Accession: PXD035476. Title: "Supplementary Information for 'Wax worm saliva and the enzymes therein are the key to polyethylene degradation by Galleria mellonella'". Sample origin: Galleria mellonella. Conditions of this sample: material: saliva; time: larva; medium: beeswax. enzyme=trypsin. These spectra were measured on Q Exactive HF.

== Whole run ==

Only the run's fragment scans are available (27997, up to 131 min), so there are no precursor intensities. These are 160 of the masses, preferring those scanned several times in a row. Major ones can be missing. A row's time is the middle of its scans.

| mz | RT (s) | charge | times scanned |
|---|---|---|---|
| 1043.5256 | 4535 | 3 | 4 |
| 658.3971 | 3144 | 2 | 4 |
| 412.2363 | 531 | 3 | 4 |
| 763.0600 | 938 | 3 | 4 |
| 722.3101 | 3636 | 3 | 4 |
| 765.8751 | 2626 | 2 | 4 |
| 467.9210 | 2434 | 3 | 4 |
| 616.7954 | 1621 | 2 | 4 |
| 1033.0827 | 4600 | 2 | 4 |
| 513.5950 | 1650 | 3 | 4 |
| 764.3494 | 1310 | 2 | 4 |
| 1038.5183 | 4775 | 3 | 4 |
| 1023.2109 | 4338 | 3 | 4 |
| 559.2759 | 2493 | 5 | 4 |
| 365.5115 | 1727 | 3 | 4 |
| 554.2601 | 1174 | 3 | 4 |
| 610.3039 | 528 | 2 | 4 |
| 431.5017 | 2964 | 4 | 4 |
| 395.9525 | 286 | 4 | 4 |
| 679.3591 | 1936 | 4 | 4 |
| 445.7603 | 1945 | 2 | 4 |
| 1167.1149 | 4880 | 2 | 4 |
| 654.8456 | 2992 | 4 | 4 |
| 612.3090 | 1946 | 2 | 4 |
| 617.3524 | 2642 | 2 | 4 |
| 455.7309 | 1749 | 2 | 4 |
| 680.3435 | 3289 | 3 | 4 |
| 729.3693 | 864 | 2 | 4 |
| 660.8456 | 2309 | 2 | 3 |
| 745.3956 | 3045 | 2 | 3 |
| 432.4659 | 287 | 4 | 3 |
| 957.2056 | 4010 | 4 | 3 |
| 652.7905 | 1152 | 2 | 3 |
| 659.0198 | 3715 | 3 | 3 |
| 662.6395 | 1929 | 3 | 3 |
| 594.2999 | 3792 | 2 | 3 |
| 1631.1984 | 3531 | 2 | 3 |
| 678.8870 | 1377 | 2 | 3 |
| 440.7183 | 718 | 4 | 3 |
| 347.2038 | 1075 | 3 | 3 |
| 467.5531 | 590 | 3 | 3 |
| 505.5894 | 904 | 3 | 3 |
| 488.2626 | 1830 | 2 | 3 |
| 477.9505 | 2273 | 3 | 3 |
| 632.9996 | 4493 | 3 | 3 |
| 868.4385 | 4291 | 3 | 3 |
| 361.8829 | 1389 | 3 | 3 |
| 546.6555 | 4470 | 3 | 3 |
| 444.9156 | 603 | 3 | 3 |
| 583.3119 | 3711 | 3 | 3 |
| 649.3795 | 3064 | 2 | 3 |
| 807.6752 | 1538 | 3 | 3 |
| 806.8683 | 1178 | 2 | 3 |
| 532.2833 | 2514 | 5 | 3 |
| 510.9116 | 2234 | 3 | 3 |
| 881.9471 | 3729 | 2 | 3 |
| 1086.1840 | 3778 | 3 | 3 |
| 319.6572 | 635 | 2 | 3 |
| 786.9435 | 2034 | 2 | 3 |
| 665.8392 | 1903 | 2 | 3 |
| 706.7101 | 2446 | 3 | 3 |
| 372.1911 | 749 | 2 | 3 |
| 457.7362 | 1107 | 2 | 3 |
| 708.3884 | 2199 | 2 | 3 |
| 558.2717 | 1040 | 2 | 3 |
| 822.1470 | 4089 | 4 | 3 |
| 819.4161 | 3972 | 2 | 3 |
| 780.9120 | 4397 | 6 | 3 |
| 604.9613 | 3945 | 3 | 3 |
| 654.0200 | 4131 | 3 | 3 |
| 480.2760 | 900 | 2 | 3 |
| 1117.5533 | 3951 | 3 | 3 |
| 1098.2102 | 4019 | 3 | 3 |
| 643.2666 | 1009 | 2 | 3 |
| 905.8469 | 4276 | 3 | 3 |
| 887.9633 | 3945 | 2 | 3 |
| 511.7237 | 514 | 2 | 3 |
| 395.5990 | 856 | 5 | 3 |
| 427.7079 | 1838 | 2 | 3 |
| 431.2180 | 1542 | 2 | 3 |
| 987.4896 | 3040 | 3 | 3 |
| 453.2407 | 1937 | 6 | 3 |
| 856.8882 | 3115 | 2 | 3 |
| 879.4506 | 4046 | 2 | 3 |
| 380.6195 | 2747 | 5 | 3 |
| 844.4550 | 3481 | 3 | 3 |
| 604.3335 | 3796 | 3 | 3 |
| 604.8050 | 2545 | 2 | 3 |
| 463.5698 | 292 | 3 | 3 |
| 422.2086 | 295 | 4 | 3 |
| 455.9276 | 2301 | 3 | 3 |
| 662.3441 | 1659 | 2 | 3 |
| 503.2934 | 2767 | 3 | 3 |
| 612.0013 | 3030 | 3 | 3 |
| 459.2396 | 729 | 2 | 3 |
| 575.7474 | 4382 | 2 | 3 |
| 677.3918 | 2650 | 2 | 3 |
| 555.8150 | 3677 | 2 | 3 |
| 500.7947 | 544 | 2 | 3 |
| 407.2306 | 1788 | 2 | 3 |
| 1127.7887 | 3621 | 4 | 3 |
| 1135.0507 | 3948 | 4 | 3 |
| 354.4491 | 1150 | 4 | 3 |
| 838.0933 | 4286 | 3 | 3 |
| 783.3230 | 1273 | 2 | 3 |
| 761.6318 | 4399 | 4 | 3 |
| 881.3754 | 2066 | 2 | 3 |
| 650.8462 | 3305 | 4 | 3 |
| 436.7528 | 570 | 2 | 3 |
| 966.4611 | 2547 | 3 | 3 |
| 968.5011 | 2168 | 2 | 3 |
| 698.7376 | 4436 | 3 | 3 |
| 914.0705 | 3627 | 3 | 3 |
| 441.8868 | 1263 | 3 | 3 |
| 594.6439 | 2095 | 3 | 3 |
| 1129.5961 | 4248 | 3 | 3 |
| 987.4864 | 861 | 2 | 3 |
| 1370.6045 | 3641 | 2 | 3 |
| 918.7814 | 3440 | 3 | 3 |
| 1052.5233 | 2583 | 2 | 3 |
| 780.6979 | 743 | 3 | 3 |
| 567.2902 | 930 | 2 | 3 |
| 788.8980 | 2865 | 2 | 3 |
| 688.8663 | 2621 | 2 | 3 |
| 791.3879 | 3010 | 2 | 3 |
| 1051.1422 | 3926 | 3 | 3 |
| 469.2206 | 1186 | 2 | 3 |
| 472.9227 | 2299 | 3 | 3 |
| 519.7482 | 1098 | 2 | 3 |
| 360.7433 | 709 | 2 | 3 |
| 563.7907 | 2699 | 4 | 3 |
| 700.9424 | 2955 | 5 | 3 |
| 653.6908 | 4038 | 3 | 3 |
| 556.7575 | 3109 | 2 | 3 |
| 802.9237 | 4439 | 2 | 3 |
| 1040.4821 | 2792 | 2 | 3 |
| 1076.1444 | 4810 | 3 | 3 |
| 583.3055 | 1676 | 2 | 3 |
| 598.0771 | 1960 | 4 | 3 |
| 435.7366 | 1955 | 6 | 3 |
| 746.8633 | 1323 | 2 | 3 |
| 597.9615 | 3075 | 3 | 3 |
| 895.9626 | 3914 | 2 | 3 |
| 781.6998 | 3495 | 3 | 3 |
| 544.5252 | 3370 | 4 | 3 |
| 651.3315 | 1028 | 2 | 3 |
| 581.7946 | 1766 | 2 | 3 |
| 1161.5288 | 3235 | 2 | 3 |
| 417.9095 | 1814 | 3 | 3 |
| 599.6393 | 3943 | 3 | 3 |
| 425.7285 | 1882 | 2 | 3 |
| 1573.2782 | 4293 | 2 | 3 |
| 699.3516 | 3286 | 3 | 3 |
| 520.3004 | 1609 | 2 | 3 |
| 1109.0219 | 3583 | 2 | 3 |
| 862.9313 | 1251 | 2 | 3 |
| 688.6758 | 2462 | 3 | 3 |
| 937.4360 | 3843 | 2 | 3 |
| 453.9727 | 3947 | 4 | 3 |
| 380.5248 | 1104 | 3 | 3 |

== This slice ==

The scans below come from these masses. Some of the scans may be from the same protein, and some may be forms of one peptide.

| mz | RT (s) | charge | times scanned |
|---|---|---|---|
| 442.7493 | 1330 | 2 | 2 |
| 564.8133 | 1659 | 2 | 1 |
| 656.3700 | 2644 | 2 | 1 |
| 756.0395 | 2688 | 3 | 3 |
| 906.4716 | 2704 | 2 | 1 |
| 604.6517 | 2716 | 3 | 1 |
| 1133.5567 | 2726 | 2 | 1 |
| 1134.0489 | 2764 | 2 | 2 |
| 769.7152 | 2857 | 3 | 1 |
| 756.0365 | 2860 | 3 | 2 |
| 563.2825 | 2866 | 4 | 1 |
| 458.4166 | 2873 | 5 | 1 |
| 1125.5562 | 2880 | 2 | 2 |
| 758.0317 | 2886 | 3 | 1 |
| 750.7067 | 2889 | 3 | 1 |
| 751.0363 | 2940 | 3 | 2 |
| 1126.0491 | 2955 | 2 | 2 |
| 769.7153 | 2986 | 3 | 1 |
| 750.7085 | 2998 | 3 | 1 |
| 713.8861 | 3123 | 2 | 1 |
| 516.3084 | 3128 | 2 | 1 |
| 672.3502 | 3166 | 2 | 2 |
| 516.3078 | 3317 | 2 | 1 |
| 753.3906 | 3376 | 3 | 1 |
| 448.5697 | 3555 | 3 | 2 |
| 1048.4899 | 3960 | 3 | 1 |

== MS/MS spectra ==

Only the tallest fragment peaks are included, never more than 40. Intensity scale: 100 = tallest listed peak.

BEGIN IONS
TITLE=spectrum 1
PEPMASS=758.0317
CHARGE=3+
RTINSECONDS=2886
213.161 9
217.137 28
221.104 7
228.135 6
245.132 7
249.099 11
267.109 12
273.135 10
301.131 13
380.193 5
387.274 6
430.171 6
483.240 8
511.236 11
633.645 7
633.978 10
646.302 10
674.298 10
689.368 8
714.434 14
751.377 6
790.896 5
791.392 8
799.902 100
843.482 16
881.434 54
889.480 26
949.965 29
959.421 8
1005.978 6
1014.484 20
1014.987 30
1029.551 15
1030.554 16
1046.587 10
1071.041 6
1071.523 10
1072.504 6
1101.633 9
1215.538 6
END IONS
Ions assigned: -
Call: unassigned

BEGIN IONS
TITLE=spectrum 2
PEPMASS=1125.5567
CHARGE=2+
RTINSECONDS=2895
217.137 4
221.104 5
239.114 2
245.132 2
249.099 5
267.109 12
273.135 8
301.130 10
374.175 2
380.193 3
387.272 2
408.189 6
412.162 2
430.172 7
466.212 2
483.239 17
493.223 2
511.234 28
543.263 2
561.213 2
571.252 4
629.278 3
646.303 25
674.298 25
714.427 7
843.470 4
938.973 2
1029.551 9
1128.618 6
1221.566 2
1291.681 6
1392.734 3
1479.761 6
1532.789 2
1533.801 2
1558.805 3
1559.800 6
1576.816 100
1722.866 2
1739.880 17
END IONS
Ions assigned:
y3 +VIR: 387.27
y6 +NNV: 714.43
y7 +E: 843.47
y8 +W: 1029.55
y9 +V: 1128.62
y10 +Y: 1291.68
y11 +T: 1392.73
y12 +S: 1479.76
y13 +P: 1576.82
y14 +Y: 1739.88
y15++ +H: 938.97
b2 +ML: 245.13
b3 +E: 374.18
b4 +H: 511.23
b5 +Y: 674.30
b10: 1221.57
y13-H2O: 1558.81
y13-NH3: 1559.80
y14-NH3: 1722.87
b4-H2O: 493.22
a2: 217.14
a4: 483.24
a5: 646.30
int. EH-CO: 239.11
int. EH-H2O: 249.10
int. EH: 267.11
int. HY-CO: 273.14
int. HY: 301.13
int. LEH: 380.19
int. EHY-H2O: 412.16
int. EHY: 430.17
Call: MLEHYPSTYVWENNVVIR (prob. 0.99)

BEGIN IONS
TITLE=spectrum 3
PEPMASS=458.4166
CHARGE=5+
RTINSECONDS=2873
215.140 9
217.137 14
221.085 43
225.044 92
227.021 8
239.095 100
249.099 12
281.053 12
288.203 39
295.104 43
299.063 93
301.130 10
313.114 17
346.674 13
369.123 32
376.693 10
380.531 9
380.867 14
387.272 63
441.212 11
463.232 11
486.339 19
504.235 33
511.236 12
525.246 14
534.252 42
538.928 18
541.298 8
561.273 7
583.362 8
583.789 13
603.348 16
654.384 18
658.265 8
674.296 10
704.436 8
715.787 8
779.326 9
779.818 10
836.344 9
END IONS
Ions assigned:
y2 +IR: 288.20
y3 +V: 387.27
y4 +V: 486.34
y7++ +E(ca)NN: 441.21
y8++ +W: 534.25
y9++ +V: 583.79
b4: 511.24
b5 +Y: 674.30
y5-NH3: 583.36
y8-H2O++: 525.25
a2: 217.14
Call: MLEHYPSTYVWENNVVIR + a calcium ion in place of two protons (+37.947 Da) (site open) (prob. 0.40); something else (prob. 0.60)

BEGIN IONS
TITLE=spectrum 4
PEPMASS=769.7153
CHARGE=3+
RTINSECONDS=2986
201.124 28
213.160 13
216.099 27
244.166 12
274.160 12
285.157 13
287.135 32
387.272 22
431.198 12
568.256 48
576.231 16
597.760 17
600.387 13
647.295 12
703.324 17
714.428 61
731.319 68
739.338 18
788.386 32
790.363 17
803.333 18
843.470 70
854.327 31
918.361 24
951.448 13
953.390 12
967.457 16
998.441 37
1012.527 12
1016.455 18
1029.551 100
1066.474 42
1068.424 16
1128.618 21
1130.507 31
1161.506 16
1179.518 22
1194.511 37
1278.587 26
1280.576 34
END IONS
Ions assigned:
y3 +VIR: 387.27
y5 +NV: 600.39
y6 +N: 714.43
y7 +E: 843.47
y8 +W: 1029.55
y9 +V: 1128.62
b3 +M(cam)LE: 431.20
b4 +H: 568.26
b5 +Y: 731.32
b8 +PST: 1016.46
b9 +Y: 1179.52
b10 +V: 1278.59
y8-NH3: 1012.53
b8-H2O: 998.44
b9-H2O: 1161.51
a2: 274.16
a5: 703.32
int. VI: 213.16
Call: M(cam)LEHYPSTYVWENNVVIR (prob. 0.30); (cam)-MLEHYPSTYVWENNVVIR (prob. 0.25); MLE(cam)HYPSTYVWENNVVIR (prob. 0.15); something else (prob. 0.30)

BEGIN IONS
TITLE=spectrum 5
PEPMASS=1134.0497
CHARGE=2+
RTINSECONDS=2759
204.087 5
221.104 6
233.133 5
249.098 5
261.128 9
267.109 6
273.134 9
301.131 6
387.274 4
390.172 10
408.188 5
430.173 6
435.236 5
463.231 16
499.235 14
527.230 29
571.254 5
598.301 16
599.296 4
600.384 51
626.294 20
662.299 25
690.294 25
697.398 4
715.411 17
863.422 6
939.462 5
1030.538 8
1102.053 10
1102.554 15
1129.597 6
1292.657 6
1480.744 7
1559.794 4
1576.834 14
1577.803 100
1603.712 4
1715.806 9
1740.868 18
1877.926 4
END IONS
Ions assigned:
y3 +VIR: 387.27
y5 +NV: 600.38
y6 +N(deam): 715.41
y8 +WE: 1030.54
y9 +V: 1129.60
y10 +Y: 1292.66
y12 +ST: 1480.74
y13 +P: 1577.80
y14 +Y: 1740.87
y15 +H: 1877.93
y15++: 939.46
b2 +M(ox)L: 261.13
b3 +E: 390.17
b4 +H: 527.23
b5 +Y: 690.29
y13-H2O: 1559.79
b4-CH4SO: 463.23
b5-CH4SO: 626.29
b13-CH4SO: 1603.71
a2: 233.13
a4: 499.24
a5: 662.30
prec-CH4SO++: 1102.05
int. EH-H2O: 249.10
int. EH: 267.11
int. HY-CO: 273.13
int. HY: 301.13
int. EHY: 430.17
prec-CH4SO++ iso1: 1102.55
Call: M(ox)LEHYPSTYVWEN(deam)NVVIR (prob. 0.95)

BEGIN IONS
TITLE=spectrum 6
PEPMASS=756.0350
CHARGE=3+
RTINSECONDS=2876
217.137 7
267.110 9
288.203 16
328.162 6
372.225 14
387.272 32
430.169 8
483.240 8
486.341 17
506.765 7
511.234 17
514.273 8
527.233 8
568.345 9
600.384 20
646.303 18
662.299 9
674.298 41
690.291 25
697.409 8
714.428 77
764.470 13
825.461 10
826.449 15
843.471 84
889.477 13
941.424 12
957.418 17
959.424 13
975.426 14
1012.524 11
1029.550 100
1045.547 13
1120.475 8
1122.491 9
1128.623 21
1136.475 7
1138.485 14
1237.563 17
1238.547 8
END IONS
Against scan 5, the neutral mass is about 1.00 Da lighter. The peaks in common include that scan's b4, b5, y3 and y5. Moved by the same mass: that scan's y8 to 1029.55.
Ions assigned:
y2 +IR: 288.20
y3 +V: 387.27
y4 +V: 486.34
y5 +N: 600.38
y6 +N: 714.43
y7 +E: 843.47
y8 +W: 1029.55
y9 +V: 1128.62
b4: 527.23
b5 +Y: 690.29
b8 +PST: 975.43
b9 +Y: 1138.49
b10 +V: 1237.56
y7-H2O: 825.46
y7-NH3: 826.45
y8-NH3: 1012.52
y8-NH3++: 506.77
b8-H2O: 957.42
b9-H2O: 1120.48
a5: 662.30
int. EH: 267.11
int. NNV: 328.16
Call: M(ox)LEHYPSTYVWENNVVIR (prob. 0.85); something else (prob. 0.15)

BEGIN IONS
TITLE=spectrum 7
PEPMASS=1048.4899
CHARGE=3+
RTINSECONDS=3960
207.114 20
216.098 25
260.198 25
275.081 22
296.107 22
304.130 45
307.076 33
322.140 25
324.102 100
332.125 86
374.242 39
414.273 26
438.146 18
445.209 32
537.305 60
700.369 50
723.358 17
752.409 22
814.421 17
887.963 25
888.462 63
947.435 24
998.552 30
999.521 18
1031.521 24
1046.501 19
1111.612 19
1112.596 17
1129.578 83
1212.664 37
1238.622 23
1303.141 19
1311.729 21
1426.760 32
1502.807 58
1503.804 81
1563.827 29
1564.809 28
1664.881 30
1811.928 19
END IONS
Ions assigned:
y2 +IK: 260.20
y3 +N: 374.24
y4 +Y: 537.31
y5 +Y: 700.37
y9: 1111.61
y10 +T: 1212.66
y11 +V: 1311.73
y12 +D: 1426.76
y13 +H: 1563.83
y14 +T: 1664.88
y15 +F: 1811.93
y17++ +SY: 1031.52
y19++ +PV: 1129.58
y21++ +SM: 1238.62
y22++ +E: 1303.14
b2 +YC(cam): 324.10
b3 +N: 438.15
a2: 296.11
int. NT: 216.10
int. C(cam)N: 275.08
Call: YC(cam)NTESMPVSYFTHDVTLNALYYNIK (prob. 0.99)

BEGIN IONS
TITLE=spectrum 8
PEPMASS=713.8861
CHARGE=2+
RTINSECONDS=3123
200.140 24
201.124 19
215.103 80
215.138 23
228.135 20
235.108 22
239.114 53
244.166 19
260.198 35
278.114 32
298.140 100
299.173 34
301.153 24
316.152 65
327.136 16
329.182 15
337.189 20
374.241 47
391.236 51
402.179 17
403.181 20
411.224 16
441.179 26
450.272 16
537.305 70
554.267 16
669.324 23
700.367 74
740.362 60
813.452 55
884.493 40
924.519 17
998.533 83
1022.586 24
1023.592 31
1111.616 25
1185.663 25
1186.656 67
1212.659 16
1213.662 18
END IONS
Compared with scan 7, this peptide measures about 1716.69 Da lighter. Shared peaks include that scan's y2, y3, y4, y5, y9 and y10.
Ions assigned:
y2 +IK: 260.20
y3 +N: 374.24
y4 +Y: 537.31
y5 +Y: 700.37
y6 +L: 813.45
y7 +A: 884.49
y8 +N: 998.53
y9 +L: 1111.62
y10 +T: 1212.66
b2 +DV: 215.10
b3 +T: 316.15
b3-H2O: 298.14
b4-H2O: 411.22
int. LN-CO: 200.14
int. VT: 201.12
int. TL: 215.14
int. LN: 228.14
int. YN: 278.11
int. LNA: 299.17
int. YY: 327.14
int. TLN: 329.18
int. YYN: 441.18
y10 iso1: 1213.66
Call: DVTLNALYYNIK (prob. 0.99)

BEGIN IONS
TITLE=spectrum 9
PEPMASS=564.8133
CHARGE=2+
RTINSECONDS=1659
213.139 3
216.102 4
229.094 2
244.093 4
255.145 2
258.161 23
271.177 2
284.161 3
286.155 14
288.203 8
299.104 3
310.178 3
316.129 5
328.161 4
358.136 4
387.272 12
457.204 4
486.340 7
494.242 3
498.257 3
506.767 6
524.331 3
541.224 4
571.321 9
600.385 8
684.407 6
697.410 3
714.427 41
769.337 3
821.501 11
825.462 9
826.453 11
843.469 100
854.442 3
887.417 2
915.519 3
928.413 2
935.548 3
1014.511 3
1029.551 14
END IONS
Against scan 2, the neutral mass is about 1121.49 Da lighter. Recurring here: that scan's y3, y6, y7 and y8.
Ions assigned:
y2 +IR: 288.20
y3 +V: 387.27
y4 +V: 486.34
y5 +N: 600.39
y6 +N: 714.43
y7 +E: 843.47
y8 +W: 1029.55
b2 +VW: 286.16
y2-NH3: 271.18
y7-H2O: 825.46
y8-NH3++: 506.77
a2: 258.16
int. NN: 229.09
int. EN: 244.09
int. WE: 316.13
int. NNV: 328.16
int. ENN: 358.14
int. ENNV: 457.20
Call: VWENNVVIR (prob. 0.99)

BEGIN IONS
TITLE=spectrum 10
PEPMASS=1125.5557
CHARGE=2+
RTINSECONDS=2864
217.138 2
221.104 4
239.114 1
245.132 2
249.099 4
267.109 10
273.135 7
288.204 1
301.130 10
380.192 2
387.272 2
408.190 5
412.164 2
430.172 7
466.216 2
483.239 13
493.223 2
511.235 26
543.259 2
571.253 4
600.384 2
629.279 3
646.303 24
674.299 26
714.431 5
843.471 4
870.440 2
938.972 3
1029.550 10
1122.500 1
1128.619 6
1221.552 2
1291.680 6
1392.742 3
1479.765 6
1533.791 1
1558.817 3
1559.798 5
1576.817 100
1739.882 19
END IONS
Same precursor as scan 2. The peaks in common include scan 2's y8, y9, y10, y11, y12, y13, y14 and y15++.
Ions assigned:
y2 +IR: 288.20
y3 +V: 387.27
y5 +NV: 600.38
y6 +N: 714.43
y7 +E: 843.47
y8 +W: 1029.55
y9 +V: 1128.62
y10 +Y: 1291.68
y11 +T: 1392.74
y12 +S: 1479.77
y13 +P: 1576.82
y14 +Y: 1739.88
y14++: 870.44
y15++ +H: 938.97
b2 +ML: 245.13
b4 +EH: 511.24
b5 +Y: 674.30
b9: 1122.50
y13-H2O: 1558.82
y13-NH3: 1559.80
b4-H2O: 493.22
a2: 217.14
a4: 483.24
a5: 646.30
int. EH-CO: 239.11
int. EH-H2O: 249.10
int. EH: 267.11
int. HY-CO: 273.14
int. HY: 301.13
int. LEH: 380.19
int. EHY-H2O: 412.16
int. EHY: 430.17
int. LEHY: 543.26
Call: MLEHYPSTYVWENNVVIR (prob. 0.99)

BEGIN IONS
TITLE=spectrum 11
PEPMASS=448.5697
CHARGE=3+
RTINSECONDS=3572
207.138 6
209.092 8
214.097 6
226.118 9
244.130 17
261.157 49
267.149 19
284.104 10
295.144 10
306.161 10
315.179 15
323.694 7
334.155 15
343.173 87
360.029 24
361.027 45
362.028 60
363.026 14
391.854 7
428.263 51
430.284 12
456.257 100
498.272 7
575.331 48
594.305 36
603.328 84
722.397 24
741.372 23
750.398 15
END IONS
Ions assigned:
y2 +NK: 261.16
y4 +FW: 594.31
y5 +F: 741.37
b3 +RGE: 343.17
b4 +L: 456.26
b5 +F: 603.33
b6 +F: 750.40
y2-NH3: 244.13
a3: 315.18
a4: 428.26
a5: 575.33
a6: 722.40
int. FF-CO: 267.15
int. FF: 295.14
int. FW-CO: 306.16
int. FW: 334.16
Call: RGELFFFWNK (prob. 0.99)

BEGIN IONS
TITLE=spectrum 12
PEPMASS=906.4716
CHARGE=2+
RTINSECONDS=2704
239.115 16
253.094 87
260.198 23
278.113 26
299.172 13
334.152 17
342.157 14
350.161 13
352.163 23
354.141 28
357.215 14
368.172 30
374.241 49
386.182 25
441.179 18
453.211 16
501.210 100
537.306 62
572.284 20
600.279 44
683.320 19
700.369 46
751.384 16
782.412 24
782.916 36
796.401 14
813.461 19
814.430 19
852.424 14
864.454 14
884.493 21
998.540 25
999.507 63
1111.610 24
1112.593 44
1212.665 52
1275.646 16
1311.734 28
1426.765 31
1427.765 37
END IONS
Compared with scan 8, this peptide measures about 385.17 Da heavier. The peaks in common include that scan's y3, y4, y5, y6, y7, y8, y9 and y10. Moved by the same mass: scan 8's b2 to 600.28 (b5 here).
Ions assigned:
y2 +IK: 260.20
y3 +N: 374.24
y4 +Y: 537.31
y5 +Y: 700.37
y6 +L: 813.46
y7 +A: 884.49
y8 +N: 998.54
y9 +L: 1111.61
y10 +T: 1212.67
y11 +V: 1311.73
y12 +D: 1426.77
y13++ +H: 782.41
b3 +FTH: 386.18
b4 +D: 501.21
b5 +V: 600.28
b11: 1275.65
y3-NH3: 357.22
b3-H2O: 368.17
b6-H2O: 683.32
b7-H2O: 796.40
a5: 572.28
int. TH: 239.12
int. HD: 253.09
int. YN: 278.11
int. LNA: 299.17
int. HDV: 352.16
int. THD: 354.14
int. YYN: 441.18
int. THDV: 453.21
y13++ iso1: 782.92
y12 iso1: 1427.77
Call: FTHDVTLNALYYNIK (prob. 0.99)

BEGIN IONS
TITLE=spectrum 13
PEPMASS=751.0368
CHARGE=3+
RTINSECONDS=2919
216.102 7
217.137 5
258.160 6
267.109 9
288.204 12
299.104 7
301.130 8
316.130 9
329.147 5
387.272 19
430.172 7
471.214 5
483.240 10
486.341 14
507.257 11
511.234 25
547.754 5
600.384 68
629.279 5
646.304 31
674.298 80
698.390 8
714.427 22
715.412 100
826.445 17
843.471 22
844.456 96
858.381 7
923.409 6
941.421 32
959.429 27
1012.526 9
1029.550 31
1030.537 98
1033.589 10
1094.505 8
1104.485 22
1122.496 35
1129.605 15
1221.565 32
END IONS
Relative to scan 2, the neutral mass is about 0.99 Da heavier. Recurring here: that scan's b4, b5, b10 and y3. Moved by the same mass: scan 2's y6 to 715.41, y7 to 844.46, y8 to 1030.54, y9 to 1129.61.
Ions assigned:
y2 +IR: 288.20
y3 +V: 387.27
y4 +V: 486.34
y5 +N: 600.38
y6 +N(deam): 715.41
y7 +E: 844.46
y8 +W: 1030.54
y9 +V: 1129.61
b4: 511.23
b5 +Y: 674.30
b7 +PS: 858.38
b8 +T: 959.43
b9 +Y: 1122.50
b10 +V: 1221.57
y6-NH3: 698.39
y7-H2O: 826.45
y8-H2O: 1012.53
y8-NH3++: 507.26
b8-H2O: 941.42
b8-H2O++: 471.21
b9-H2O: 1104.49
a2: 217.14
a4: 483.24
a5: 646.30
a9: 1094.51
int. EH: 267.11
int. HY: 301.13
int. WE: 316.13
int. N(deam)NV: 329.15
int. EHY: 430.17
Call: MLEHYPSTYVWEN(deam)NVVIR (prob. 0.95)

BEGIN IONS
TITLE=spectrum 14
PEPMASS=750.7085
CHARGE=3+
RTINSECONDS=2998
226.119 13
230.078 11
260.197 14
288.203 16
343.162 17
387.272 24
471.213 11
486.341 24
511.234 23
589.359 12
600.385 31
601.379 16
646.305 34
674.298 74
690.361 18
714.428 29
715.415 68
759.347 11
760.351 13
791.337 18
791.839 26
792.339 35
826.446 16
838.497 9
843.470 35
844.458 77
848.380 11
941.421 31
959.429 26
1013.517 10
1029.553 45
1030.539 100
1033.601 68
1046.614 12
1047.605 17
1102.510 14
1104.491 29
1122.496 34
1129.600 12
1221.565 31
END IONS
Same neutral mass as scan 2, at another charge, but 2 min later. Shared peaks include scan 2's b4, b5, b10, y3, y6, y7 and y8.
Ions assigned:
y2 +IR: 288.20
y3 +V: 387.27
y4 +V: 486.34
y5 +N: 600.39
y6 +N: 714.43
y7 +E: 843.47
y8 +W: 1029.55
b4: 511.23
b5 +Y: 674.30
b8 +PST: 959.43
b9 +Y: 1122.50
b10 +V: 1221.57
y7-NH3: 826.45
b8-H2O: 941.42
b8-H2O++: 471.21
b9-H2O: 1104.49
a5: 646.31
Call: MLEHYPSTYVWENNVVIR (prob. 0.99)

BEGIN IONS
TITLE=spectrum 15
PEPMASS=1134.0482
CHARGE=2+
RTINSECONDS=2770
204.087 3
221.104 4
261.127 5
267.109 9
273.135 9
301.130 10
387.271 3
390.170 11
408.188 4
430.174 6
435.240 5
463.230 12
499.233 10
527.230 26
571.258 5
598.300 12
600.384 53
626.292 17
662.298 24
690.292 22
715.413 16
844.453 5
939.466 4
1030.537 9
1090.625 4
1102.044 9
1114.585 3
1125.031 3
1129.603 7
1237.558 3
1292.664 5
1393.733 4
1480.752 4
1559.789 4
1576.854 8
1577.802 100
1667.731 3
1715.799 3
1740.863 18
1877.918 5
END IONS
The same precursor as scan 5 and at about the same time. Shared peaks include scan 5's y8, y9, y10, y12, y13, y14, y15 and y15++.
Ions assigned:
y3 +VIR: 387.27
y5 +NV: 600.38
y6 +N(deam): 715.41
y7 +E: 844.45
y8 +W: 1030.54
y9 +V: 1129.60
y10 +Y: 1292.66
y12 +ST: 1480.75
y13 +P: 1577.80
y14 +Y: 1740.86
y15 +H: 1877.92
y15++: 939.47
b2 +M(ox)L: 261.13
b3 +E: 390.17
b4 +H: 527.23
b5 +Y: 690.29
b10: 1237.56
y13-H2O: 1559.79
b4-CH4SO: 463.23
b5-CH4SO: 626.29
a4: 499.23
a5: 662.30
prec-CH4SO++: 1102.04
prec-H2O++: 1125.03
int. EH: 267.11
int. HY-CO: 273.14
int. HY: 301.13
int. EHY: 430.17
Call: M(ox)LEHYPSTYVWEN(deam)NVVIR (prob. 0.98)

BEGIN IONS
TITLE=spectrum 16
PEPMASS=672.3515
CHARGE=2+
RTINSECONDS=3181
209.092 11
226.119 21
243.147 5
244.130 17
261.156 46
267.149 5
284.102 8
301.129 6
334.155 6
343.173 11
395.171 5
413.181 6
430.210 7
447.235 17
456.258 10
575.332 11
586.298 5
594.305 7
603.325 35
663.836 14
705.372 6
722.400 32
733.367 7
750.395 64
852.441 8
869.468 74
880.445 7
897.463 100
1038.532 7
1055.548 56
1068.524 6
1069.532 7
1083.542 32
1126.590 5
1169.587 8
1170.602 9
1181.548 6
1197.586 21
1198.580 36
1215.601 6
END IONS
Same neutral mass as scan 11, in a different charge state, but 7 min earlier. The peaks in common include that scan's b3, b4, b5, b6, y2 and y4.
Ions assigned:
y2 +NK: 261.16
y3 +W: 447.24
y4 +F: 594.31
b3 +RGE: 343.17
b4 +L: 456.26
b5 +F: 603.33
b6 +F: 750.40
b7 +F: 897.46
b8 +W: 1083.54
b9 +N: 1197.59
y2-H2O: 243.15
y2-NH3: 244.13
y3-NH3: 430.21
y9-H2O: 1169.59
b5-NH3: 586.30
b6-NH3: 733.37
b7-NH3: 880.45
a5: 575.33
a6: 722.40
a7: 869.47
a8: 1055.55
prec-NH3++: 663.84
int. WN: 301.13
int. FW: 334.16
Call: RGELFFFWNK (prob. 0.99)

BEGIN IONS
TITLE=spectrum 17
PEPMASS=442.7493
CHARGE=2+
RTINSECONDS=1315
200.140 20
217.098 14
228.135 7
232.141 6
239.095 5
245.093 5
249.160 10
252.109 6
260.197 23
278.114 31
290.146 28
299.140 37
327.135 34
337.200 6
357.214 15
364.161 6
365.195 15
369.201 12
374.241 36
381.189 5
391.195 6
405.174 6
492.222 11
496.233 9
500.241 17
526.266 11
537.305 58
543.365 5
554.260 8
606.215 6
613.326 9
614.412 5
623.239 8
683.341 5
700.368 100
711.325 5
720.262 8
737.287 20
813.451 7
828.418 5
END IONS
Against scan 8, this peptide measures about 542.27 Da lighter. Recurring here: that scan's y2, y3, y4, y5 and y6.
Ions assigned:
y2 +IK: 260.20
y3 +N: 374.24
y4 +Y: 537.31
y5 +Y: 700.37
y6 +L: 813.45
y3-NH3: 357.21
y5-NH3: 683.34
int. LYYN: 554.26
Call: ALYYNIK (prob. 0.99)

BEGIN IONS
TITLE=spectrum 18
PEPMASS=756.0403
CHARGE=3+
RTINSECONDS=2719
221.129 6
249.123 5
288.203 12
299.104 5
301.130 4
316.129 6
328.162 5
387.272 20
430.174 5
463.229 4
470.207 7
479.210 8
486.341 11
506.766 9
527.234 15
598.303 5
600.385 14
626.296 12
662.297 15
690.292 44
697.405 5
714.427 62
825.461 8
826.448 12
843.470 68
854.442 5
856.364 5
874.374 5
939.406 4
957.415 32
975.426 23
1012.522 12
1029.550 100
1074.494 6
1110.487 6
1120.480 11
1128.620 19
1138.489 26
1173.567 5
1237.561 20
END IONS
The same precursor as scan 6, but 3 min earlier. Recurring here: that scan's y2, y3, y4, y5, y6, y7, y8 and y9.
Ions assigned:
y2 +IR: 288.20
y3 +V: 387.27
y4 +V: 486.34
y5 +N: 600.39
y6 +N: 714.43
y7 +E: 843.47
y8 +W: 1029.55
y9 +V: 1128.62
b4: 527.23
b5 +Y: 690.29
b7 +PS: 874.37
b8 +T: 975.43
b9 +Y: 1138.49
b10 +V: 1237.56
y6-NH3: 697.41
y7-H2O: 825.46
y7-NH3: 826.45
y8-NH3: 1012.52
y8-NH3++: 506.77
b4-CH4SO: 463.23
b5-CH4SO: 626.30
b7-H2O: 856.36
b8-H2O: 957.42
b8-H2O++: 479.21
b9-CH4SO: 1074.49
b9-H2O: 1120.48
b10-CH4SO: 1173.57
a5: 662.30
a9: 1110.49
int. HY: 301.13
int. WE: 316.13
int. NNV: 328.16
int. EHY: 430.17
Call: M(ox)LEHYPSTYVWENNVVIR (prob. 0.98)

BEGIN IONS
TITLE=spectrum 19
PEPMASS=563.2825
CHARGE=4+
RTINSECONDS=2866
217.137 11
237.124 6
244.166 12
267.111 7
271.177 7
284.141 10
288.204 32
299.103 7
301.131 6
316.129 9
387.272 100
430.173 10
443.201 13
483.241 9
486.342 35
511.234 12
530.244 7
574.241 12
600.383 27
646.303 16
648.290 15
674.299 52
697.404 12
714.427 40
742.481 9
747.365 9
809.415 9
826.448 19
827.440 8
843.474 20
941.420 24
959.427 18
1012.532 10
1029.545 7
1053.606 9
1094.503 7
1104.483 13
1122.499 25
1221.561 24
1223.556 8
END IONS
The same neutral mass as scan 2, at another charge and at about the same time. The peaks in common include that scan's b4, b5, b10, y3, y6, y7 and y8.
Ions assigned:
y2 +IR: 288.20
y3 +V: 387.27
y4 +V: 486.34
y5 +N: 600.38
y6 +N: 714.43
y7 +E: 843.47
y8 +W: 1029.55
b4: 511.23
b5 +Y: 674.30
b8 +PST: 959.43
b9 +Y: 1122.50
b10 +V: 1221.56
y2-NH3: 271.18
y6-NH3: 697.40
y7-NH3: 826.45
y8-NH3: 1012.53
b8-H2O: 941.42
b9-H2O: 1104.48
a2: 217.14
a4: 483.24
a5: 646.30
a9: 1094.50
int. EH: 267.11
int. HY: 301.13
int. WE: 316.13
int. EHY: 430.17
Call: MLEHYPSTYVWENNVVIR (prob. 0.99)

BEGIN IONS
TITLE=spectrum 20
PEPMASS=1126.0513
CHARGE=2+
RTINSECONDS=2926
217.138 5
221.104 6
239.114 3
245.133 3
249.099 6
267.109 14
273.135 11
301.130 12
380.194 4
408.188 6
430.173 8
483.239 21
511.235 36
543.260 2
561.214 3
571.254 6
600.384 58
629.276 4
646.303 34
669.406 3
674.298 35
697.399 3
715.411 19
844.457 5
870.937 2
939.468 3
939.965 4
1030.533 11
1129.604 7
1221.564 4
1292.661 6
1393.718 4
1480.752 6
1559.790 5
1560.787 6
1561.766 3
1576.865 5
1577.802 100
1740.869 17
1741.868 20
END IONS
The same neutral mass as scan 13, at another charge and at about the same time. Recurring here: scan 13's b4, b5, b10, y5, y6, y7, y8 and y9.
Ions assigned:
y5: 600.38
y6 +N(deam): 715.41
y7 +E: 844.46
y8 +W: 1030.53
y9 +V: 1129.60
y10 +Y: 1292.66
y11 +T: 1393.72
y12 +S: 1480.75
y13 +P: 1577.80
y14 +Y: 1740.87
y14++: 870.94
y15++ +H: 939.47
b2 +ML: 245.13
b4 +EH: 511.24
b5 +Y: 674.30
b10: 1221.56
y13-H2O: 1559.79
y13-NH3: 1560.79
a2: 217.14
a4: 483.24
a5: 646.30
int. EH-CO: 239.11
int. EH-H2O: 249.10
int. EH: 267.11
int. HY-CO: 273.14
int. HY: 301.13
int. LEH: 380.19
int. EHY: 430.17
int. LEHY: 543.26
y15++ iso1: 939.97
y14 iso1: 1741.87
Call: MLEHYPSTYVWEN(deam)NVVIR (prob. 0.95)

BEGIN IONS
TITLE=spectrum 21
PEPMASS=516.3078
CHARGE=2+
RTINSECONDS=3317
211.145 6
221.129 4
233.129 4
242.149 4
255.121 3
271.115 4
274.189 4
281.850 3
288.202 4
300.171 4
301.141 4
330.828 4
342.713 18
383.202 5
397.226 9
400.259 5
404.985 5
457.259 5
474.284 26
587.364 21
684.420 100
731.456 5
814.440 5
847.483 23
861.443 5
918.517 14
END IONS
Ions assigned:
y2 +LR: 288.20
y3 +W: 474.28
y4 +I: 587.36
y5 +P: 684.42
y5++: 342.71
y6 +Y: 847.48
y7 +A: 918.52
y3-NH3: 457.26
int. PI: 211.15
int. IW: 300.17
int. PIW: 397.23
Call: LAYPIWLR (prob. 0.99)

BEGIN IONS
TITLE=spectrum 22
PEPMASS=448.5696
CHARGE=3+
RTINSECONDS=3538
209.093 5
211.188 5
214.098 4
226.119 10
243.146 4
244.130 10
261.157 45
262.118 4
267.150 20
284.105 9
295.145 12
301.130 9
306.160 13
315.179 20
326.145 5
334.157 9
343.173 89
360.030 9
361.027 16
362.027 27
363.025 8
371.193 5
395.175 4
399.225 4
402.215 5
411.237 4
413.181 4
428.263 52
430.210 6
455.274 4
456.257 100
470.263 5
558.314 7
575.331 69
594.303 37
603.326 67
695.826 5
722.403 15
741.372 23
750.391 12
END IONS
The same precursor as scan 11. The peaks in common include that scan's b3, b4, b5, b6, y2, y4 and y5.
Ions assigned:
y2 +NK: 261.16
y4 +FW: 594.30
y5 +F: 741.37
y5++: 371.19
b3 +RGE: 343.17
b4 +L: 456.26
b5 +F: 603.33
b6 +F: 750.39
y2-H2O: 243.15
y2-NH3: 244.13
y3-NH3: 430.21
b3-NH3: 326.15
a3: 315.18
a4: 428.26
a5: 575.33
a6: 722.40
int. FF-CO: 267.15
int. FF: 295.15
int. WN: 301.13
int. FW-CO: 306.16
int. FW: 334.16
Call: RGELFFFWNK (prob. 0.99)

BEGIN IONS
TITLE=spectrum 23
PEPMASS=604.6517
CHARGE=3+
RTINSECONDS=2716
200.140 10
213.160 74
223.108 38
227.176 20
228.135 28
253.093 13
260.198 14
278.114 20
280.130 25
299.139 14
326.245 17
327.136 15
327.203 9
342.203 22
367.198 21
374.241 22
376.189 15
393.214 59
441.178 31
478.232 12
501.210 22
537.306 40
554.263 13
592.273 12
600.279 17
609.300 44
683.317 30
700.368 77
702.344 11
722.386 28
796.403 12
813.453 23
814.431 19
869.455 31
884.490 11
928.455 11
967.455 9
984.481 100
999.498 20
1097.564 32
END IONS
Same neutral mass as scan 12, at another charge and at about the same time. Recurring here: that scan's b4, b5, y2, y3, y4, y5, y6 and y7.
Ions assigned:
y2 +IK: 260.20
y3 +N: 374.24
y4 +Y: 537.31
y5 +Y: 700.37
y6 +L: 813.45
y7 +A: 884.49
b4: 501.21
b5 +V: 600.28
b8 +TLN: 928.46
b9 +A: 999.50
b6-H2O: 683.32
b7-H2O: 796.40
int. YYN: 441.18
int. LYYN: 554.26
Call: FTHDVTLNALYYNIK (prob. 0.99)

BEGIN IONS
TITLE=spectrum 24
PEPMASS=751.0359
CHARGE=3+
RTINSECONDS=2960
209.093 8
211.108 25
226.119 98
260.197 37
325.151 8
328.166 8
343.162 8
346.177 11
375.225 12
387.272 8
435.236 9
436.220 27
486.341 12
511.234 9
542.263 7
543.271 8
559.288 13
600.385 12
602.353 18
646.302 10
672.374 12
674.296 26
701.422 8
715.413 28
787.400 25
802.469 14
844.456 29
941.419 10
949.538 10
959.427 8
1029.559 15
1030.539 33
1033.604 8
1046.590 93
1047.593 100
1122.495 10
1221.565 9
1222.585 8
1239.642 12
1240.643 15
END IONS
Same neutral mass as scan 20, at another charge. Recurring here: scan 20's b4, b5, b10, y5, y6, y7 and y8.
Ions assigned:
y3 +VIR: 387.27
y4 +V: 486.34
y5 +N: 600.39
y6 +N(deam): 715.41
y7 +E: 844.46
y8 +W: 1030.54
b4: 511.23
b5 +Y: 674.30
b8 +PST: 959.43
b9 +Y: 1122.50
b10 +V: 1221.57
b8-H2O: 941.42
a3: 346.18
a5: 646.30
Call: MLEHYPSTYVWEN(deam)NVVIR (prob. 0.90); MLEHYPSTYVWENN(deam)VVIR (prob. 0.10)

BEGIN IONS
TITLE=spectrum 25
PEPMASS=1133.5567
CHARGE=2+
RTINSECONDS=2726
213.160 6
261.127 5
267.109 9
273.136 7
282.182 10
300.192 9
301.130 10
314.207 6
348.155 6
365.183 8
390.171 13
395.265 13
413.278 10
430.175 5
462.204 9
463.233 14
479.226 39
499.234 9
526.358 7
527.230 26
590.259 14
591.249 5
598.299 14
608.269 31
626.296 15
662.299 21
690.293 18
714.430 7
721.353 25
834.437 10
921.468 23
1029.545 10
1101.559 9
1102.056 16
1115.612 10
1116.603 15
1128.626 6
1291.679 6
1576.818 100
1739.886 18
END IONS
Same neutral mass as scan 18, in a different charge state and at about the same time. Recurring here: scan 18's b4, b5, y6, y8 and y9.
Ions assigned:
y6: 714.43
y8 +WE: 1029.55
y9 +V: 1128.63
y10 +Y: 1291.68
y13 +PST: 1576.82
y14 +Y: 1739.89
b2 +M(ox)L: 261.13
b3 +E: 390.17
b4 +H: 527.23
b5 +Y: 690.29
b4-CH4SO: 463.23
b5-CH4SO: 626.30
a4: 499.23
a5: 662.30
prec-CH4SO++: 1101.56
int. YPS: 348.16
int. EHY: 430.18
prec-CH4SO++ iso1: 1102.06
Call: M(ox)LEHYPSTYVWENNVVIR (prob. 0.90)

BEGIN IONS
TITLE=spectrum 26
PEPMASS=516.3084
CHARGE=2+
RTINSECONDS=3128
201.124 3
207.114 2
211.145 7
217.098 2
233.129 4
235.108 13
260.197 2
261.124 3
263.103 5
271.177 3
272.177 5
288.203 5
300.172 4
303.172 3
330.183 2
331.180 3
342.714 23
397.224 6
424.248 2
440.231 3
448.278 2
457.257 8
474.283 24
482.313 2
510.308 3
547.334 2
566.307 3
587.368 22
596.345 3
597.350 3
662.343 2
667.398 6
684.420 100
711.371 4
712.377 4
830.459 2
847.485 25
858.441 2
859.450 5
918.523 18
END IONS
Same precursor as scan 21, but 3 min earlier. The peaks in common include scan 21's y2, y3, y4, y5, y5++, y6 and y7.
Ions assigned:
y2 +LR: 288.20
y3 +W: 474.28
y4 +I: 587.37
y5 +P: 684.42
y5++: 342.71
y6 +Y: 847.49
y6++: 424.25
y7 +A: 918.52
y2-NH3: 271.18
y3-NH3: 457.26
y5-NH3: 667.40
y6-NH3: 830.46
b3-H2O: 330.18
int. AY-CO: 207.11
int. PI: 211.15
int. YP-CO: 233.13
int. AY: 235.11
int. YP: 261.12
int. IW-CO: 272.18
int. IW: 300.17
int. PIW: 397.22
int. PIWL: 510.31
Call: LAYPIWLR (prob. 0.99)

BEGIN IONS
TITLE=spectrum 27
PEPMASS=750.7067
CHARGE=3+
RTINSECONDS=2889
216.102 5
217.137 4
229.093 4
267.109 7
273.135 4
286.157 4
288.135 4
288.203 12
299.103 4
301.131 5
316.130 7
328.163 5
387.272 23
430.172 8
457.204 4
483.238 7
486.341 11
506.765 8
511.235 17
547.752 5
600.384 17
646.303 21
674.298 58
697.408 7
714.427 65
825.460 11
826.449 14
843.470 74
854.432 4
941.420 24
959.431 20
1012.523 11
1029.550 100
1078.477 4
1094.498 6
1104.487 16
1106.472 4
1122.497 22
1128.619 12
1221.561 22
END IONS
The same neutral mass as scan 2, in a different charge state and at about the same time. Shared peaks include that scan's b4, b5, b10, y3, y6, y7, y8 and y9.
Ions assigned:
y2 +IR: 288.20
y3 +V: 387.27
y4 +V: 486.34
y5 +N: 600.38
y6 +N: 714.43
y7 +E: 843.47
y8 +W: 1029.55
y9 +V: 1128.62
b4: 511.24
b5 +Y: 674.30
b8 +PST: 959.43
b9 +Y: 1122.50
b10 +V: 1221.56
y7-H2O: 825.46
y7-NH3: 826.45
y8-NH3: 1012.52
y8-NH3++: 506.77
b8-H2O: 941.42
b9-H2O: 1104.49
a2: 217.14
a4: 483.24
a5: 646.30
a9: 1094.50
int. NN: 229.09
int. EH: 267.11
int. HY-CO: 273.14
int. VW: 286.16
int. WE-CO: 288.14
int. HY: 301.13
int. WE: 316.13
int. NNV: 328.16
int. EHY: 430.17
int. ENNV: 457.20
Call: MLEHYPSTYVWENNVVIR (prob. 0.99)

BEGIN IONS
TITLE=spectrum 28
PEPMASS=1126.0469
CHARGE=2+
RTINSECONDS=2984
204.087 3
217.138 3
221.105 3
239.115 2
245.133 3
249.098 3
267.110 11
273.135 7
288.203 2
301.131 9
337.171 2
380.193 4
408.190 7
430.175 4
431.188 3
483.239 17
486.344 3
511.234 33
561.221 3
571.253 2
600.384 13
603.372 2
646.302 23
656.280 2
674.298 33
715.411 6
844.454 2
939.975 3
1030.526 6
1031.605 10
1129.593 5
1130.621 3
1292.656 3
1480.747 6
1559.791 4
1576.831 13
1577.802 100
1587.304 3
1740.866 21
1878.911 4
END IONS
Same neutral mass as scan 24, at another charge and at about the same time. The peaks in common include scan 24's b4, b5, y4, y5, y6, y7 and y8.
Ions assigned:
y2 +IR: 288.20
y4 +VV: 486.34
y5 +N: 600.38
y6 +N(deam): 715.41
y7 +E: 844.45
y8 +W: 1030.53
y9 +V: 1129.59
y10 +Y: 1292.66
y12 +ST: 1480.75
y13 +P: 1577.80
y14 +Y: 1740.87
b2 +ML: 245.13
b4 +EH: 511.23
b5 +Y: 674.30
y13-H2O: 1559.79
a2: 217.14
a4: 483.24
a5: 646.30
int. EH-CO: 239.12
int. EH-H2O: 249.10
int. EH: 267.11
int. HY-CO: 273.14
int. HY: 301.13
int. LEH: 380.19
int. EHY: 430.18
Call: MLEHYPSTYVWEN(deam)NVVIR (prob. 0.95)

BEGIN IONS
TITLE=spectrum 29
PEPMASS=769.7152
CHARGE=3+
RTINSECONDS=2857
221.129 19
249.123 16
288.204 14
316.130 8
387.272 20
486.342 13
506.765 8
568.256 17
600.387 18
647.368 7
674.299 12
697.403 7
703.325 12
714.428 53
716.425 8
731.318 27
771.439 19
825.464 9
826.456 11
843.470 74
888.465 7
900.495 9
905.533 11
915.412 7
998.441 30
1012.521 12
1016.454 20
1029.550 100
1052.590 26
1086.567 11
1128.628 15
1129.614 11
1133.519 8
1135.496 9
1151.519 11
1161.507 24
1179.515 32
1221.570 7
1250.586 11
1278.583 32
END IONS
Ions assigned:
y2 +IR: 288.20
y3 +V: 387.27
y4 +V: 486.34
y5 +N: 600.39
y6 +N: 714.43
y7 +E: 843.47
y8 +W: 1029.55
y9 +V: 1128.63
b4: 568.26
b5 +Y: 731.32
b7 +PS: 915.41
b8 +T: 1016.45
b9 +Y: 1179.52
b10 +V: 1278.58
y6-NH3: 697.40
y7-H2O: 825.46
y8-NH3: 1012.52
y8-NH3++: 506.77
b8-H2O: 998.44
b9-H2O: 1161.51
a5: 703.33
a9: 1151.52
a10: 1250.59
int. WE: 316.13
Call: MLEH(cam)YPSTYVWENNVVIR (prob. 0.30); (cam)-MLEHYPSTYVWENNVVIR (prob. 0.20); MLE(cam)HYPSTYVWENNVVIR (prob. 0.15); M(cam)LEHYPSTYVWENNVVIR (prob. 0.10); something else (prob. 0.25)

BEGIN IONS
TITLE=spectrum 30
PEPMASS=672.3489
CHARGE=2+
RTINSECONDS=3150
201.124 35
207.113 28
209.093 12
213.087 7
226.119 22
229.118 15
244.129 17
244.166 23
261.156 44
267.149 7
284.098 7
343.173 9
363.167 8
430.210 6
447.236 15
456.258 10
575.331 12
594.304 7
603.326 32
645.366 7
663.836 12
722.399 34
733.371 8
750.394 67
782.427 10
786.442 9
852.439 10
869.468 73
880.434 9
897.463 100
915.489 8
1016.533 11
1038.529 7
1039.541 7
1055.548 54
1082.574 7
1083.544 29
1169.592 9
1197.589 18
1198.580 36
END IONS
Same neutral mass as scan 22, in a different charge state, but 6 min earlier. Recurring here: that scan's b3, b4, b5, b6, y2 and y4.
Ions assigned:
y2 +NK: 261.16
y3 +W: 447.24
y4 +F: 594.30
b3 +RGE: 343.17
b4 +L: 456.26
b5 +F: 603.33
b6 +F: 750.39
b7 +F: 897.46
b8 +W: 1083.54
b9 +N: 1197.59
y2-NH3: 244.13
y3-NH3: 430.21
b6-NH3: 733.37
b7-NH3: 880.43
a5: 575.33
a6: 722.40
a7: 869.47
a8: 1055.55
a9: 1169.59
prec-NH3++: 663.84
Call: RGELFFFWNK (prob. 0.99)

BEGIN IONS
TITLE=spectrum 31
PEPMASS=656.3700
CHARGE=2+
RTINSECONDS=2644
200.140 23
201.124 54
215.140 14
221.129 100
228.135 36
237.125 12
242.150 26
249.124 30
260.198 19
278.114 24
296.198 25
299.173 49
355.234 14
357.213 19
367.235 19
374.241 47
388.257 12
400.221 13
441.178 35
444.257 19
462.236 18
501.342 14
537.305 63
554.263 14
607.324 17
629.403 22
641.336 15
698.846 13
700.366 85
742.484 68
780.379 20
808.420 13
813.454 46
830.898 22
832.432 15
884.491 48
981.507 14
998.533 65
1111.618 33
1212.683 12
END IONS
Against scan 8, the neutral mass is about 115.03 Da lighter. Recurring here: scan 8's y2, y3, y4, y5, y6, y7, y8 and y9. Moved by the same mass: scan 8's b3 to 201.12 (b2 here).
Ions assigned:
y2 +IK: 260.20
y3 +N: 374.24
y4 +Y: 537.31
y5 +Y: 700.37
y6 +L: 813.45
y7 +A: 884.49
y8 +N: 998.53
y9 +L: 1111.62
b2 +VT: 201.12
y3-NH3: 357.21
y8-NH3: 981.51
b3-H2O: 296.20
int. LN-CO: 200.14
int. TL: 215.14
int. LN: 228.14
int. YN: 278.11
int. LNA: 299.17
int. TLNA: 400.22
int. YYN: 441.18
int. NALY: 462.24
int. LYYN: 554.26
Call: VTLNALYYNIK (prob. 0.99)

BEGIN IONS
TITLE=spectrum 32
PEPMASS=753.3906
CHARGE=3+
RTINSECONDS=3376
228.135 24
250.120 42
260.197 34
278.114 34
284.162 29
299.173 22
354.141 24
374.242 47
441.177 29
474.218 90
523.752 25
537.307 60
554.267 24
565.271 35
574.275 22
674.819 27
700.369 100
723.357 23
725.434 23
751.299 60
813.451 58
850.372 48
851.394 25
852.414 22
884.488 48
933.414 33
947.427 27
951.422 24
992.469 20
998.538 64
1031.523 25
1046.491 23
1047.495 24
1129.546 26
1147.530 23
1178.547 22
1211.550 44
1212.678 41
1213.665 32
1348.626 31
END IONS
Compared with scan 23, the neutral mass is about 446.22 Da heavier. The peaks in common include scan 23's y2, y3, y4, y5, y6 and y7. Shifted by that mass: scan 23's b4 to 947.43 (b8 here), b5 to 1046.49 (b9 here).
Ions assigned:
y2 +IK: 260.20
y3 +N: 374.24
y4 +Y: 537.31
y5 +Y: 700.37
y6 +L: 813.45
y7 +A: 884.49
y8 +N: 998.54
y10 +TL: 1212.68
y17++: 1031.52
b3 +PVS: 284.16
b8: 947.43
b8++: 474.22
b9 +V: 1046.49
b9++: 523.75
b10 +T: 1147.53
b10++: 574.28
b13++ +LNA: 723.36
b10-H2O: 1129.55
b10-H2O++: 565.27
int. LN: 228.14
int. YN-CO: 250.12
int. YN: 278.11
int. LNA: 299.17
int. THD: 354.14
int. YYN: 441.18
b9 iso1: 1047.50
Call: PVSYFTHDVTLNALYYNIK (prob. 0.99)

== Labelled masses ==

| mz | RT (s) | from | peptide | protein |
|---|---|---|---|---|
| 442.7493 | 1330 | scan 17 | ALYYNIK | Acidic juvenile hormone-suppressible protein 1 (A0ABM3N002) |
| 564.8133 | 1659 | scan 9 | VWENNVVIR | Acidic juvenile hormone-suppressible protein 1 (A0ABM3N002) |
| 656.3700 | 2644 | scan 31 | VTLNALYYNIK | Acidic juvenile hormone-suppressible protein 1 (A0ABM3N002) |
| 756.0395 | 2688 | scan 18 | M(ox)LEHYPSTYVWENNVVIR | Acidic juvenile hormone-suppressible protein 1 (A0ABM3N002) |
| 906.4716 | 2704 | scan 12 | FTHDVTLNALYYNIK | Acidic juvenile hormone-suppressible protein 1 (A0ABM3N002) |
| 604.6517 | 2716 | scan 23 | FTHDVTLNALYYNIK | Acidic juvenile hormone-suppressible protein 1 (A0ABM3N002) |
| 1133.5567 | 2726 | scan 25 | M(ox)LEHYPSTYVWENNVVIR | Acidic juvenile hormone-suppressible protein 1 (A0ABM3N002) |
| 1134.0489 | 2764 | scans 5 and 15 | M(ox)LEHYPSTYVWEN(deam)NVVIR | Acidic juvenile hormone-suppressible protein 1 (A0ABM3N002) |
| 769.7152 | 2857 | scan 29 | MLEH(cam)YPSTYVWENNVVIR (only a guess) | Acidic juvenile hormone-suppressible protein 1 (A0ABM3N002), if the peptide is right |
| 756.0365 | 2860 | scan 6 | M(ox)LEHYPSTYVWENNVVIR | Acidic juvenile hormone-suppressible protein 1 (A0ABM3N002) |
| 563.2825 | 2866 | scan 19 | MLEHYPSTYVWENNVVIR | Acidic juvenile hormone-suppressible protein 1 (A0ABM3N002) |
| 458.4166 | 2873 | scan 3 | MLEHYPSTYVWENNVVIR plus a calcium ion in place of two protons (+37.947 Da), site not determined (only a guess) | Acidic juvenile hormone-suppressible protein 1 (A0ABM3N002), if the peptide is right |
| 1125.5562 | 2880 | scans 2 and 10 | MLEHYPSTYVWENNVVIR | Acidic juvenile hormone-suppressible protein 1 (A0ABM3N002) |
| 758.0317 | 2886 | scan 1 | no label | - |
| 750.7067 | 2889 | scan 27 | MLEHYPSTYVWENNVVIR | Acidic juvenile hormone-suppressible protein 1 (A0ABM3N002) |
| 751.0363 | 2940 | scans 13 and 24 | MLEHYPSTYVWEN(deam)NVVIR | Acidic juvenile hormone-suppressible protein 1 (A0ABM3N002) |
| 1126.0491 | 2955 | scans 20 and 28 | MLEHYPSTYVWEN(deam)NVVIR | Acidic juvenile hormone-suppressible protein 1 (A0ABM3N002) |
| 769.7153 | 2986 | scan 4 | M(cam)LEHYPSTYVWENNVVIR (only a guess) | Acidic juvenile hormone-suppressible protein 1 (A0ABM3N002), if the peptide is right |
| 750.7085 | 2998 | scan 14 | MLEHYPSTYVWENNVVIR | Acidic juvenile hormone-suppressible protein 1 (A0ABM3N002) |
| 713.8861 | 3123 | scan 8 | DVTLNALYYNIK | Acidic juvenile hormone-suppressible protein 1 (A0ABM3N002) |
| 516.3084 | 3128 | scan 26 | LAYPIWLR | Acidic juvenile hormone-suppressible protein 1 (A0ABM3N002) |
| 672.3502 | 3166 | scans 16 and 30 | RGELFFFWNK | Acidic juvenile hormone-suppressible protein 1 (A0ABM3N002) |
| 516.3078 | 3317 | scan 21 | LAYPIWLR | Acidic juvenile hormone-suppressible protein 1 (A0ABM3N002) |
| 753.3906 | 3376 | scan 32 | PVSYFTHDVTLNALYYNIK | Acidic juvenile hormone-suppressible protein 1 (A0ABM3N002) |
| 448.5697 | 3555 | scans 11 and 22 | RGELFFFWNK | Acidic juvenile hormone-suppressible protein 1 (A0ABM3N002) |
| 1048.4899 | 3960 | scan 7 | YC(cam)NTESMPVSYFTHDVTLNALYYNIK | Acidic juvenile hormone-suppressible protein 1 (A0ABM3N002) |

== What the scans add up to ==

- Scans 2, 5, 6, 7, 8, 9, 10, 11, 12, 13, 14, 15, 16, 17, 18, 19, 20, 21, 22, 23, 24, 25, 26, 27, 28, 30, 31 and 32: 10 peptides of Acidic juvenile hormone-suppressible protein 1 (LOC113516266, A0ABM3N002). These scans cover residues 188-205, 214-247 and 257-266 of its 706 residues. Scans 3, 4 and 29 may belong here too.